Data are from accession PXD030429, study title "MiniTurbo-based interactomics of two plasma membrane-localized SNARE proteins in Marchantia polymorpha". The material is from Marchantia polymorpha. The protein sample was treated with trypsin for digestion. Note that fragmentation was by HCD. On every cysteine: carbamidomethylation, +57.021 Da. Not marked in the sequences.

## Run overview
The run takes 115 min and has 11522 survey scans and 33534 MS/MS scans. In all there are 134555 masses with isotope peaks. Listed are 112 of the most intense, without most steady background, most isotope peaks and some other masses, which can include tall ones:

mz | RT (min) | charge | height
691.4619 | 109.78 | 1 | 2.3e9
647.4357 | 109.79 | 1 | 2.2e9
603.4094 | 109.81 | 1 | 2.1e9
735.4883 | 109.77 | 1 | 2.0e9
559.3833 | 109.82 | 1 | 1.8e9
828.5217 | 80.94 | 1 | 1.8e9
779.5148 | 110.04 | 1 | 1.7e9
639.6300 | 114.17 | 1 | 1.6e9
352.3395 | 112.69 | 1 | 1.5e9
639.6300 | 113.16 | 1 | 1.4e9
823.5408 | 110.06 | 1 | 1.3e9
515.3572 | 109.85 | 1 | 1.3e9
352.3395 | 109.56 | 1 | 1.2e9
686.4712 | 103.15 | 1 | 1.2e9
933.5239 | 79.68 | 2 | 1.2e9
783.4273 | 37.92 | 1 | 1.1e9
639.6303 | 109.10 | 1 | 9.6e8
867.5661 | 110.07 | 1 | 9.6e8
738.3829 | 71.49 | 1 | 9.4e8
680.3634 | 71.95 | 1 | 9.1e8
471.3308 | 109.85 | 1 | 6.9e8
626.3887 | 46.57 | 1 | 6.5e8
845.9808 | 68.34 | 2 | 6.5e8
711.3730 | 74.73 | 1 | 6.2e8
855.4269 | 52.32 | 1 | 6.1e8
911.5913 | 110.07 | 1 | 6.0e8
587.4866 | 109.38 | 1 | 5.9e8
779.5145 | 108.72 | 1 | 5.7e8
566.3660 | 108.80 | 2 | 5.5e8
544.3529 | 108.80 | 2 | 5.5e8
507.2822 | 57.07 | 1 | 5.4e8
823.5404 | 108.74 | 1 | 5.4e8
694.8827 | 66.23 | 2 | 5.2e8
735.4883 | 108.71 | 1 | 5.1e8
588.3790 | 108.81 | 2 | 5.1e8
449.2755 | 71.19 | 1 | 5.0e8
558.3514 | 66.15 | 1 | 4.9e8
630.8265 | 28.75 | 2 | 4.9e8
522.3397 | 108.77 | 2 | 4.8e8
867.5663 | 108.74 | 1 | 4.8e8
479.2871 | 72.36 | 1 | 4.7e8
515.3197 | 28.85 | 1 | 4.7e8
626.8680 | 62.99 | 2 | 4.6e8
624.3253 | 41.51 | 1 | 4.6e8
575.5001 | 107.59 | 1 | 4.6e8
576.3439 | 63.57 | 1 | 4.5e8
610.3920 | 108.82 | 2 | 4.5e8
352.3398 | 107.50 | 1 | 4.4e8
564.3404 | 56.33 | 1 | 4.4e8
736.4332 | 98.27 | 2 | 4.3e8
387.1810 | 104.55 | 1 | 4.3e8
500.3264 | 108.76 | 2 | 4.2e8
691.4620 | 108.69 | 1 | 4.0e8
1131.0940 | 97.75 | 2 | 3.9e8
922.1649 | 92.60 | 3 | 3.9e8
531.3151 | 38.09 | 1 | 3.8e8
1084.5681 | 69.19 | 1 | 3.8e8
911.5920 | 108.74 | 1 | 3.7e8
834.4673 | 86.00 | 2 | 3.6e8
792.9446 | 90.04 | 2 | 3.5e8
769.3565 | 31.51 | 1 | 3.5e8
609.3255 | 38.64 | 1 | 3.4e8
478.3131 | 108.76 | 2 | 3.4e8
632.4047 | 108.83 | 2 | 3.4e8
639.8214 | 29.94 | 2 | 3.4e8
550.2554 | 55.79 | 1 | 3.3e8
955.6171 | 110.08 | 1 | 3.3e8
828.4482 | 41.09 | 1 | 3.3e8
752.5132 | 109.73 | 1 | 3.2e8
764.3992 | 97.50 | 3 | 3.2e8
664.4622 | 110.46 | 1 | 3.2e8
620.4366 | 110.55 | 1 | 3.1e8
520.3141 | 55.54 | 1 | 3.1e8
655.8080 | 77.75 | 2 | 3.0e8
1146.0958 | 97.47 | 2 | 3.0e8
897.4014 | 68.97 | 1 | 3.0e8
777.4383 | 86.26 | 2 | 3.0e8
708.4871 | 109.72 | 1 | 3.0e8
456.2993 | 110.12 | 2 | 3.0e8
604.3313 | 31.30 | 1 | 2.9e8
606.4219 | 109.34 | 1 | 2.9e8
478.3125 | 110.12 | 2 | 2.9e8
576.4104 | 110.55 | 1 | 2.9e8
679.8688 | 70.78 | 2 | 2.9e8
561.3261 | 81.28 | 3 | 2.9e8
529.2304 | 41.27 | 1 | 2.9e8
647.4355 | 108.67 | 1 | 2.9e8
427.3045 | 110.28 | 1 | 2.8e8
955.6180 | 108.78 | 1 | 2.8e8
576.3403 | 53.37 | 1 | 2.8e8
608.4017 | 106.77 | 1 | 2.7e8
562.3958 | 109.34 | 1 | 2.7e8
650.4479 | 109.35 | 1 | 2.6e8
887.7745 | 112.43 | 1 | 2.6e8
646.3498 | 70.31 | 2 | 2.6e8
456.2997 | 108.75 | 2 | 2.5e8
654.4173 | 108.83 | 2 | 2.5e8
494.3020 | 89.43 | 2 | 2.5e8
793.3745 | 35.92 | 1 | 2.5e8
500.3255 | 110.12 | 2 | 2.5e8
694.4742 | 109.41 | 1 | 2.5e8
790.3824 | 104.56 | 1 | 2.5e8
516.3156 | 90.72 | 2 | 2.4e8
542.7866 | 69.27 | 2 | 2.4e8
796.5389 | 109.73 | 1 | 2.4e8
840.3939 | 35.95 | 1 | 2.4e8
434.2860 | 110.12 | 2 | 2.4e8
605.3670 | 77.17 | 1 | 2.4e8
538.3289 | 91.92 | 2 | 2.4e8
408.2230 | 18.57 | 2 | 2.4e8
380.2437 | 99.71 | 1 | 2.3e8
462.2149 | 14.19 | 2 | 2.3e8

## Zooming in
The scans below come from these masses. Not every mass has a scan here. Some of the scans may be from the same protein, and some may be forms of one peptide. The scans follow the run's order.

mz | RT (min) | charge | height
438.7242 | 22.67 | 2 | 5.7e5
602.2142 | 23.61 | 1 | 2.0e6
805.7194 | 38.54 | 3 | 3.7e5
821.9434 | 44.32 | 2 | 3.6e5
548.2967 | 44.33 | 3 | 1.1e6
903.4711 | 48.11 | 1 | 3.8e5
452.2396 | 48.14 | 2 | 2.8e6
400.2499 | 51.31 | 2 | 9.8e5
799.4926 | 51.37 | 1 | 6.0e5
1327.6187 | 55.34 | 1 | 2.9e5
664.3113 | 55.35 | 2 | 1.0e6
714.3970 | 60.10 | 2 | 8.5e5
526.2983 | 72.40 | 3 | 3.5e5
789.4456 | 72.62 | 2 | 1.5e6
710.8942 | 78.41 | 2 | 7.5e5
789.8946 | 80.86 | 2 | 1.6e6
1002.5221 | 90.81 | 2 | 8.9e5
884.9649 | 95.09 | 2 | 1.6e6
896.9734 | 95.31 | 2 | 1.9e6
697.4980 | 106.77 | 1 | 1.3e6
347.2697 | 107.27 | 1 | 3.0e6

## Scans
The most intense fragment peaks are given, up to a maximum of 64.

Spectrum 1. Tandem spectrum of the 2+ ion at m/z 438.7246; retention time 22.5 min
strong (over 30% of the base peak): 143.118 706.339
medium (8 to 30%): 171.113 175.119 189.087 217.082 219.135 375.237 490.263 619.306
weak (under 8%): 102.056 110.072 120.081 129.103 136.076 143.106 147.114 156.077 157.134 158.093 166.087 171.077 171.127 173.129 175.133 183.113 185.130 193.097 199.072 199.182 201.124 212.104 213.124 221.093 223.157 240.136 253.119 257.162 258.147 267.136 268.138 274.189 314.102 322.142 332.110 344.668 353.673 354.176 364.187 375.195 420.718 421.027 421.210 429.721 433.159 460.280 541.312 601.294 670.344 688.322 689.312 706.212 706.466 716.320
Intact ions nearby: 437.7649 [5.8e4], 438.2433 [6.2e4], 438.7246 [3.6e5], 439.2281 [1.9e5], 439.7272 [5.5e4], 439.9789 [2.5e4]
Candidate peptides:
1. GLSEDTVR (prob. 99%)
From: Uncharacterized protein (AXG93_1130s1460, A0A176VHK2)
Peak identities: 102.056: immonium E | 143.118: a2 | 158.093: y1-NH3 | 171.113: b2 | 173.129: int. LS-CO | 175.119: y1 | 183.113: int. LS-H2O | 189.087: int. SE-CO | 199.072: int. SE-H2O | 201.124: int. LS | 217.082: int. SE | 240.136: b3-H2O | 257.162: y2-NH3 | 258.147: b3 | 274.189: y2 | 314.102: int. SED-H2O | 332.110: int. SED | 344.668: y6-H2O^2 | 353.673: y6^2 | 375.237: y3 | 429.721: parent-H2O^2 | 433.159: int. SEDT | 490.263: y4 | 601.294: y5-H2O | 619.306: y5 | 688.322: y6-H2O | 689.312: y6-NH3 | 706.339: y6

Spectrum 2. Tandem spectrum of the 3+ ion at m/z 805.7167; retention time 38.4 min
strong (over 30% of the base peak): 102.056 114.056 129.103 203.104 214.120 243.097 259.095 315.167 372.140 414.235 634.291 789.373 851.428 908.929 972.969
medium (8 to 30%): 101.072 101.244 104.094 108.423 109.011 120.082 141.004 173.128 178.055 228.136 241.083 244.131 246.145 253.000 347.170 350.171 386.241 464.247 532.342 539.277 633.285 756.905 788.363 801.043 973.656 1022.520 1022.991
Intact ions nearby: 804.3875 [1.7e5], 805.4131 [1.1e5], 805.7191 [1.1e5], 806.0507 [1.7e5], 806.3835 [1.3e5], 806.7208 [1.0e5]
Candidate peptides:
1. (ac)-AEEVQDGVRTPDSKDQQQQSK (prob. 90%)
From: Nascent polypeptide-associated complex subunit alpha-like UBA domain-containing protein (AXG93_704s1020, A0A176VHI7)
Peak identities: 101.072: immonium Q | 102.056: immonium E | 114.056: b1 | 129.103: y1-H2O | 243.097: b2 | 372.140: b3 | 851.428: y15^2 | 972.969: y17^2

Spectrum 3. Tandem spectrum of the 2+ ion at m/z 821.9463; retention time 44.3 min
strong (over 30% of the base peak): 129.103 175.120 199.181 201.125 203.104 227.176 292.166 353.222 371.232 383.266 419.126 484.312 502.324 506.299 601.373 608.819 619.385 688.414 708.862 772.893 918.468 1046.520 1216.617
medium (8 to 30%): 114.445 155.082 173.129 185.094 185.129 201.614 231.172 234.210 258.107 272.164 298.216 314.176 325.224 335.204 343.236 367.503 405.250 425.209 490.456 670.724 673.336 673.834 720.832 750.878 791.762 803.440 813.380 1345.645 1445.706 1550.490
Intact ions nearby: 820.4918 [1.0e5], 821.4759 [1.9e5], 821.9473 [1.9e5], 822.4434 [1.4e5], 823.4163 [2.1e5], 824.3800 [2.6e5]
Candidate peptides:
1. ILAEGIQDDKANVTR (prob. 99%)
From: Arogenate dehydratase (AXG93_4010s1270, A0A176VH86)
Peak identities: 175.120: y1 | 199.181: a2 | 227.176: b2 | 258.107: int. AEG | 298.216: b3 | 608.819: y11^2 | 673.336: y12^2 | 673.834: y12^2+i | 688.414: y6 | 708.862: y13^2 | 803.440: y7 | 918.468: y8 | 1046.520: y9 | 1216.617: y11

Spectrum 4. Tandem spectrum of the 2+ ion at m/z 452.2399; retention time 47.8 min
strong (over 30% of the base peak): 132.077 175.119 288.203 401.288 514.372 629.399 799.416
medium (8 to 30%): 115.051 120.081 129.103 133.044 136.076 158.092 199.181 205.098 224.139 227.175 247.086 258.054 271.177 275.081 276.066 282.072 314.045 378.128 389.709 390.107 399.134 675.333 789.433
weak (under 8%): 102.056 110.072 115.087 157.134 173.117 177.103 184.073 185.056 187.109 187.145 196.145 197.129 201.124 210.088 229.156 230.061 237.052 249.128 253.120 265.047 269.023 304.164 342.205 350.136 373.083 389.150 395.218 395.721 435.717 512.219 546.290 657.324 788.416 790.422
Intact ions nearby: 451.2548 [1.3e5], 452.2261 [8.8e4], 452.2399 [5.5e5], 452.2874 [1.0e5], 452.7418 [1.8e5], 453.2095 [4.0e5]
Candidate peptides:
1. NCDLLLR (prob. 99%)
From: Arogenate dehydratase (AXG93_4010s1270, A0A176VH86)
Peak identities: 133.044: immonium C(cam) | 158.092: y1-NH3 | 175.119: y1 | 199.181: int. LL-CO | 227.175: int. LL | 247.086: a2 | 258.054: b2-NH3 | 271.177: y2-NH3 | 275.081: b2 | 276.066: int. CD | 288.203: y2 | 342.205: int. DLL | 373.083: b3-NH3 | 389.150: int. CDL | 390.107: b3 | 395.218: y6^2 | 401.288: y3 | 514.372: y4 | 629.399: y5 | 789.433: y6

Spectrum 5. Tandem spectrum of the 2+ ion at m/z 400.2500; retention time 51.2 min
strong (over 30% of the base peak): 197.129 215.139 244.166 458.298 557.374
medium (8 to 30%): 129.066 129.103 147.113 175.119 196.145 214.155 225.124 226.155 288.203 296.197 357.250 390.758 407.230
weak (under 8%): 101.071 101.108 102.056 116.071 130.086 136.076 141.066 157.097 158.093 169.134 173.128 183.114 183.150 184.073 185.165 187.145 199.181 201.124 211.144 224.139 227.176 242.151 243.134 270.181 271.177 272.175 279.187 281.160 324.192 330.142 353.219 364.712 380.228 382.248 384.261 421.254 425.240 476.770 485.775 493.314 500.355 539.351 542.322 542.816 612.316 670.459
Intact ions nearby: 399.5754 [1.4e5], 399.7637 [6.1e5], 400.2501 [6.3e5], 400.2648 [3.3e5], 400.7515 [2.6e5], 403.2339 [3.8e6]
Candidate peptides:
1. ELVTLPK (prob. 99%)
From: Arogenate dehydratase (AXG93_4010s1270, A0A176VH86)
Peak identities: 101.108: immonium K | 102.056: a1 | 129.103: y1-H2O | 130.086: y1-NH3 | 147.113: y1 | 173.128: int. VT-CO | 183.114: int. VT-H2O | 183.150: int. LP-CO | 201.124: int. VT | 211.144: int. LP | 215.139: a2 | 225.124: b2-H2O | 226.155: y2-H2O | 243.134: b2 | 244.166: y2 | 270.181: y5-H2O^2 | 279.187: y5^2 | 324.192: b3-H2O | 357.250: y3 | 425.240: b4-H2O | 458.298: y4 | 539.351: y5-H2O

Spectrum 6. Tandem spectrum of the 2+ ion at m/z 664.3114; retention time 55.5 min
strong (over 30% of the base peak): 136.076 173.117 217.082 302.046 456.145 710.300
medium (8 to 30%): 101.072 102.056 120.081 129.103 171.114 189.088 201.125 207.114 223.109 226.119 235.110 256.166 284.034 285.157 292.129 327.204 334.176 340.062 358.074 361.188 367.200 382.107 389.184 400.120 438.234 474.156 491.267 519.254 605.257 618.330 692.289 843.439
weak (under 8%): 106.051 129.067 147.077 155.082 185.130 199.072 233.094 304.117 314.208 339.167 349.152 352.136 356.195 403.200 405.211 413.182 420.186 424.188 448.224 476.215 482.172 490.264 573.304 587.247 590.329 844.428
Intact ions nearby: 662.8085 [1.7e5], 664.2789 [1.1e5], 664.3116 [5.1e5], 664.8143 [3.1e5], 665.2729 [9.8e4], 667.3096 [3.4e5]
Candidate peptides:
1. VAYQGVPGAYSES (prob. 99%)
From: Arogenate dehydratase (AXG93_4010s1270, A0A176VH86)
Peak identities: 101.072: immonium Q | 102.056: immonium E | 106.051: y1 | 136.076: immonium Y | 171.114: b2 | 217.082: y2-H2O | 226.119: int. PGA | 285.157: int. QGV | 292.129: int. GAY | 304.117: y3-H2O | 334.176: b3 | 349.152: int. YQG | 389.184: int. PGAY | 448.224: int. YQGV | 476.215: int. PGAYS | 491.267: a5 | 519.254: b5 | 590.329: a6 | 605.257: int. PGAYSE | 618.330: b6 | 692.289: y7-H2O | 710.300: y7 | 843.439: b9

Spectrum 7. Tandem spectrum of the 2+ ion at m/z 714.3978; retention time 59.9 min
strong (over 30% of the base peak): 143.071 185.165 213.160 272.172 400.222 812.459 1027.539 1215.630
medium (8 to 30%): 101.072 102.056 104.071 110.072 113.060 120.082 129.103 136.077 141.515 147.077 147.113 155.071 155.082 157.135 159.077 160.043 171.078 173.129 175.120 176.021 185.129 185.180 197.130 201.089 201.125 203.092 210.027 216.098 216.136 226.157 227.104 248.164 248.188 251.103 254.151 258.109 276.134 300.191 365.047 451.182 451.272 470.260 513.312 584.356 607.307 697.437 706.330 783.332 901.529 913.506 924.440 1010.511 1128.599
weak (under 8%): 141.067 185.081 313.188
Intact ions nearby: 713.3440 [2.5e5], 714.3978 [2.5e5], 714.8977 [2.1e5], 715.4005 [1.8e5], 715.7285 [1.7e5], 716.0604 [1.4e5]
Candidate peptides:
1. VLSTNTDLALQPR (prob. 99%)
From: Arogenate dehydratase (AXG93_4010s1270, A0A176VH86)
Peak identities: 101.072: immonium Q | 175.120: y1 | 185.165: a2 | 213.160: b2 | 272.172: y2 | 300.191: b3 | 313.188: int. ALQ | 513.312: y4 | 584.356: y5 | 697.437: y6 | 812.459: y7 | 913.506: y8 | 1010.511: y9-NH3 | 1027.539: y9 | 1128.599: y10 | 1215.630: y11

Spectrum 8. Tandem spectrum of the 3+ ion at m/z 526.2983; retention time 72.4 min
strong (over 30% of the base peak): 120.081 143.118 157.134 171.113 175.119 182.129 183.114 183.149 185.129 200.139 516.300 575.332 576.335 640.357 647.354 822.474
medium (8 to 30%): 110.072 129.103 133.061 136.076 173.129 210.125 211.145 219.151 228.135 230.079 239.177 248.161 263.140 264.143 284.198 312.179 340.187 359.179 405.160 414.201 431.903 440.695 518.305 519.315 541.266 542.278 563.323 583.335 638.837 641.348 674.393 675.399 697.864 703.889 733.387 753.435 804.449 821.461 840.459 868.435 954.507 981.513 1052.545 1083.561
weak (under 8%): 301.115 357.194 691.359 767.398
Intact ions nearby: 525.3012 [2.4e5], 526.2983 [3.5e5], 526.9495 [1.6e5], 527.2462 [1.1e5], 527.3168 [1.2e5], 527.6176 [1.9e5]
Candidate peptides:
1. AVLPIENSLGGTIHR (prob. 99%)
From: Arogenate dehydratase (AXG93_4010s1270, A0A176VH86)
Peak identities: 110.072: immonium H | 143.118: a2 | 171.113: b2 | 175.119: y1 | 228.135: int. LGG | 284.198: b3 | 312.179: y2 | 340.187: int. PIE | 431.903: y12^3 | 541.266: int. PIENS | 542.278: y10^2 | 583.335: y5 | 638.837: y12-NH3^2 | 640.357: y6 | 647.354: y12^2 | 703.889: y13^2 | 753.435: y7 | 822.474: y8-H2O | 840.459: y8 | 954.507: y9 | 1083.561: y10

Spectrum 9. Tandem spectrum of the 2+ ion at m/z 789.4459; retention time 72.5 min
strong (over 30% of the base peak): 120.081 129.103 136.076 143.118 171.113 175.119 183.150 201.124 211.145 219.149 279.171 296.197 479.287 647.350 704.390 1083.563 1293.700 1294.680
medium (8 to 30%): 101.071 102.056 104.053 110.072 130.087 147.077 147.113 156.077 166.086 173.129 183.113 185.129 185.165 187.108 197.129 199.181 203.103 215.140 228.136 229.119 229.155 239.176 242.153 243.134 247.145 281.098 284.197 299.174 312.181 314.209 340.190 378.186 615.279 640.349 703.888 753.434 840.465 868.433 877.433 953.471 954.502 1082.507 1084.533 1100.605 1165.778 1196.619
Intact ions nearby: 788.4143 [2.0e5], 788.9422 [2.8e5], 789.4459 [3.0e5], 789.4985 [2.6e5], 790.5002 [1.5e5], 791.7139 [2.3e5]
Candidate peptides:
1. AVLPIENSLGGTIHR isolated at M+1 (prob. 99%)
From: Arogenate dehydratase (AXG93_4010s1270, A0A176VH86)
Peak identities: 102.056: immonium E | 110.072: immonium H | 143.118: a2 | 171.113: b2 | 175.119: y1 | 228.136: int. LGG | 284.197: b3 | 312.181: y2 | 640.349: y6 | 647.350: y12^2 | 703.888: y13^2 | 704.390: y13^2+i | 753.434: y7 | 840.465: y8 | 954.502: y9 | 1083.563: y10 | 1196.619: y11 | 1293.700: y12

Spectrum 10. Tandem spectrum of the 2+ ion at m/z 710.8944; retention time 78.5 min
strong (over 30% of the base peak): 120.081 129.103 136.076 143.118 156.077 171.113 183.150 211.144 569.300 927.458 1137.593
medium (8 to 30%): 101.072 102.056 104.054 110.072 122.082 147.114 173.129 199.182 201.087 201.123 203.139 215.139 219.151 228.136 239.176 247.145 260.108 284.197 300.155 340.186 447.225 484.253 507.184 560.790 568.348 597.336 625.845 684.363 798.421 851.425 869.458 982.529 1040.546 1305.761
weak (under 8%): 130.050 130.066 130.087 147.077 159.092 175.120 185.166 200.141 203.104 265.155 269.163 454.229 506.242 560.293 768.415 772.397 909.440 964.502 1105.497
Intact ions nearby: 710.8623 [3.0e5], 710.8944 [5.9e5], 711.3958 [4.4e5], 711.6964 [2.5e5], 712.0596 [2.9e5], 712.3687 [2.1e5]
Compared with scan 8, the neutral mass is about 156.10 Da lighter. Shared peaks include that scan's b2 and b3. Moved by the same mass: that scan's y2 to 156.077 (y1 here), y6 to 484.253 (y5 here), y7 to 597.336 (y6 here), y8 to 684.363 (y7 here), y9 to 798.421 (y8 here).
Candidate peptides:
1. AVLPIENSLGGTIH (prob. 99%)
From: Arogenate dehydratase (AXG93_4010s1270, A0A176VH86)
Peak identities: 102.056: immonium E | 110.072: immonium H | 143.118: a2 | 156.077: y1 | 171.113: b2 | 173.129: int. SL-CO | 183.150: int. LP-CO | 201.123: int. SL | 211.144: int. LP | 215.139: int. TI | 228.136: int. LGG | 269.163: y2 | 284.197: b3 | 340.186: int. PIE | 454.229: int. PIEN | 484.253: y5 | 560.293: y11-H2O^2 | 560.790: y11-NH3^2 | 569.300: y11^2 | 597.336: y6 | 625.845: y12^2 | 684.363: y7 | 798.421: y8 | 909.440: y9-H2O | 927.458: y9 | 1040.546: y10 | 1137.593: y11

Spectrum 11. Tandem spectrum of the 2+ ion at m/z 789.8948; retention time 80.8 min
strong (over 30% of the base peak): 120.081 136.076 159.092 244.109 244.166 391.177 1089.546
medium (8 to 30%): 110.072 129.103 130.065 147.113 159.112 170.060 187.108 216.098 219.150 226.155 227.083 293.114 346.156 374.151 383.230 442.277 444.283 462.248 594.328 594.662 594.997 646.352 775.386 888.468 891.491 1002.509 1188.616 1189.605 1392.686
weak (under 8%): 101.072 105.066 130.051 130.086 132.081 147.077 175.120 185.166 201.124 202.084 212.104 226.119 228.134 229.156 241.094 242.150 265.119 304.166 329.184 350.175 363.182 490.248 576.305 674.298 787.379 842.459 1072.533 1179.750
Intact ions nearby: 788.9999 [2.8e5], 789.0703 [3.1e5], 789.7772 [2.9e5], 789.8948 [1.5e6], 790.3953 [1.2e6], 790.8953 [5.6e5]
Candidate peptides:
1. WGFVSNIESDSIPK (prob. 99%)
From: Uncharacterized protein (AXG93_1130s1460, A0A176VHK2)
Peak identities: 120.081: immonium F | 129.103: y1-H2O | 130.086: y1-NH3 | 147.113: y1 | 159.092: immonium W | 159.112: int. VS-CO | 187.108: int. VS | 201.124: int. SI | 202.084: int. SN | 226.155: y2-H2O | 228.134: int. NI | 244.109: b2 | 244.166: y2 | 304.166: int. GFV | 363.182: a3 | 391.177: b3 | 444.283: y4 | 462.248: a4 | 490.248: b4 | 674.298: b6-NH3 | 775.386: y7 | 787.379: b7-NH3 | 888.468: y8 | 1002.509: y9 | 1089.546: y10 | 1188.616: y11

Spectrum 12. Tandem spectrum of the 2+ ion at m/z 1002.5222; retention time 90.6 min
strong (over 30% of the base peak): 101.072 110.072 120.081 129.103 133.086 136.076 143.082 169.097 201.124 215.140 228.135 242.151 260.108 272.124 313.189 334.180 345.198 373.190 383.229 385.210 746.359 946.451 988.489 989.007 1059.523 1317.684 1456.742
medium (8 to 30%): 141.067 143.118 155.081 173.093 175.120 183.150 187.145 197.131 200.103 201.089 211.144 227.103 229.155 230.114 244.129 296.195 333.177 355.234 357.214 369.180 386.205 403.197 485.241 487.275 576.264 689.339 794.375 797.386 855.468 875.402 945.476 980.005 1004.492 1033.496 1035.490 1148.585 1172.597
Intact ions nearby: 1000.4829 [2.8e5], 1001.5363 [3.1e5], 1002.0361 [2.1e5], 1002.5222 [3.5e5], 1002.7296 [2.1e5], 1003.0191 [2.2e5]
Candidate peptides:
1. AAEIYGLNILAEGIQDDKA (prob. 99%)
From: Arogenate dehydratase (AXG93_4010s1270, A0A176VH86)
Peak identities: 101.072: immonium Q | 136.076: immonium Y | 143.082: b2 | 201.124: y2-NH3 | 244.129: a3 | 272.124: b3 | 333.177: y3 | 357.214: a4 | 385.210: b4 | 576.264: y5 | 689.339: y6 | 746.359: y7 | 875.402: y8 | 946.451: y9 | 1059.523: y10 | 1172.597: y11 | 1456.742: y14

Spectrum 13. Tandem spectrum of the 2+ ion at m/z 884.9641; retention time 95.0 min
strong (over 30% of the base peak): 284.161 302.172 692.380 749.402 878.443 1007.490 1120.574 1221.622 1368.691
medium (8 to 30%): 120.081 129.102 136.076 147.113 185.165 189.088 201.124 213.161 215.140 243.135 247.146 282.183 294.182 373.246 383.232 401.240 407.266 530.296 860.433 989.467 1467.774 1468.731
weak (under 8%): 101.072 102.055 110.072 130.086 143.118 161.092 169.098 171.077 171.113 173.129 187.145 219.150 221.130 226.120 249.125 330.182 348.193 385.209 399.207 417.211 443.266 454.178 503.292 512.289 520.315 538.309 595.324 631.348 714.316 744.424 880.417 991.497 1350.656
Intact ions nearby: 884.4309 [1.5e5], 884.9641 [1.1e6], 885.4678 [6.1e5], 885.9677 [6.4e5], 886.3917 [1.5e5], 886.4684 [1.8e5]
Candidate peptides:
1. TSIVFTLEEGPGMLFK (prob. 99%)
From: Arogenate dehydratase (AXG93_4010s1270, A0A176VH86)
Peak identities: 102.055: immonium E | 120.081: immonium F | 129.102: y1-H2O | 130.086: y1-NH3 | 147.113: y1 | 161.092: a2 | 171.077: b2-H2O | 173.129: int. SI-CO | 185.165: int. IV-CO | 187.145: int. TL-CO | 189.088: b2 | 201.124: int. SI | 213.161: int. IV | 215.140: int. TL | 219.150: int. VF-CO | 221.130: int. FT-CO | 243.135: int. LE | 247.146: int. VF | 249.125: int. FT | 284.161: b3-H2O | 294.182: y2 | 302.172: b3 | 330.182: int. VFT-H2O | 348.193: int. VFT | 373.246: a4 | 383.232: b4-H2O | 399.207: int. PGML | 401.240: b4 | 407.266: y3 | 530.296: b5-H2O | 538.309: y4 | 595.324: y5 | 631.348: b6-H2O | 692.380: y6 | 744.424: b7-H2O | 749.402: y7 | 860.433: y8-H2O | 878.443: y8 | 1007.490: y9 | 1120.574: y10 | 1221.622: y11 | 1368.691: y12

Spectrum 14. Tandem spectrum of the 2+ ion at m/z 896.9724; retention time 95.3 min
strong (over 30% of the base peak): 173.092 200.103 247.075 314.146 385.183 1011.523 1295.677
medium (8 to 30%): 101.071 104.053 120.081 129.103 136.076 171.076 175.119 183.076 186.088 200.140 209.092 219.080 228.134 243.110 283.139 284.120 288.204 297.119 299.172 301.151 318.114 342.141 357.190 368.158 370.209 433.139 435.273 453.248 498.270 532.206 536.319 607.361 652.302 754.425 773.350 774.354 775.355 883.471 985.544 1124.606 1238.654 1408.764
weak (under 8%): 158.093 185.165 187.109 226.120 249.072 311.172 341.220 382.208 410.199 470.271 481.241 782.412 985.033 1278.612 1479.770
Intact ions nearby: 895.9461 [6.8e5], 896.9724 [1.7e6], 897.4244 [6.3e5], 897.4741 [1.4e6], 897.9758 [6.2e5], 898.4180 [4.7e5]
Candidate peptides:
1. AQNALGNLQEFATFLR (prob. 99%)
From: Arogenate dehydratase (AXG93_4010s1270, A0A176VH86)
Peak identities: 101.071: immonium Q | 120.081: immonium F | 158.093: y1-NH3 | 173.092: int. AT | 175.119: y1 | 183.076: b2-NH3 | 186.088: int. NA | 200.103: b2 | 200.140: int. NL-CO | 228.134: int. NL | 243.110: int. QN | 288.204: y2 | 297.119: b3-NH3 | 299.172: int. NAL | 314.146: b3 | 357.190: a4 | 368.158: b4-NH3 | 385.183: b4 | 435.273: y3 | 470.271: a5 | 481.241: b5-NH3 | 498.270: b5 | 536.319: y4 | 607.361: y5 | 652.302: b7-NH3 | 754.425: y6 | 782.412: b8 | 883.471: y7 | 1011.523: y8 | 1124.606: y9 | 1238.654: y10 | 1295.677: y11 | 1408.764: y12

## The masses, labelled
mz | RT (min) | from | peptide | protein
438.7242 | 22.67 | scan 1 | GLSEDTVR | Uncharacterized protein (A0A176VHK2)
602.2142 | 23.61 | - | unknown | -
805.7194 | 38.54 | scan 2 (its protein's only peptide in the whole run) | (ac)-AEEVQDGVRTPDSKDQQQQSK | Nascent polypeptide-associated complex subunit alpha-like UBA domain-containing protein (A0A176VHI7) (rests on one peptide)
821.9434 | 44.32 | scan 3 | ILAEGIQDDKANVTR | Arogenate dehydratase (A0A176VH86)
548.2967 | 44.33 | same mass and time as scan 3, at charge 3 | ILAEGIQDDKANVTR | Arogenate dehydratase (A0A176VH86)
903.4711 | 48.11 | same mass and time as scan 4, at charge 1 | NCDLLLR | Arogenate dehydratase (A0A176VH86)
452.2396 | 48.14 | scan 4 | NCDLLLR | Arogenate dehydratase (A0A176VH86)
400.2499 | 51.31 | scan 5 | ELVTLPK | Arogenate dehydratase (A0A176VH86)
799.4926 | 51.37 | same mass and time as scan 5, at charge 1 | ELVTLPK | Arogenate dehydratase (A0A176VH86)
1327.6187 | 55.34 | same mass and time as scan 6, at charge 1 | VAYQGVPGAYSES | Arogenate dehydratase (A0A176VH86)
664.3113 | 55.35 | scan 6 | VAYQGVPGAYSES | Arogenate dehydratase (A0A176VH86)
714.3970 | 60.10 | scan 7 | VLSTNTDLALQPR | Arogenate dehydratase (A0A176VH86)
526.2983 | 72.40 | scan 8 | AVLPIENSLGGTIHR | Arogenate dehydratase (A0A176VH86)
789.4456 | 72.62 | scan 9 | AVLPIENSLGGTIHR isolated at M+1 | Arogenate dehydratase (A0A176VH86)
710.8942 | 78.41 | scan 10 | AVLPIENSLGGTIH | Arogenate dehydratase (A0A176VH86)
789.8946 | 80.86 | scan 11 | WGFVSNIESDSIPK | Uncharacterized protein (A0A176VHK2)
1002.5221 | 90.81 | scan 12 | AAEIYGLNILAEGIQDDKA | Arogenate dehydratase (A0A176VH86)
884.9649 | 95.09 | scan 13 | TSIVFTLEEGPGMLFK | Arogenate dehydratase (A0A176VH86)
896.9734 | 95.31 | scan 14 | AQNALGNLQEFATFLR | Arogenate dehydratase (A0A176VH86)
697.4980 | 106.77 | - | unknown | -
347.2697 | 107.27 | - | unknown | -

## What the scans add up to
- Scans 1 and 11: 2 peptides of Uncharacterized protein (AXG93_1130s1460, A0A176VHK2). These scans cover residues 120-141 of its 583 residues.
- Scans 3, 4, 5, 6, 7, 8, 9, 10, 12, 13 and 14: 10 peptides of Arogenate dehydratase (AXG93_4010s1270, A0A176VH86). These scans cover residues 114-133, 140-152, 184-205, 286-308, 327-342 and 399-414 of its 468 residues.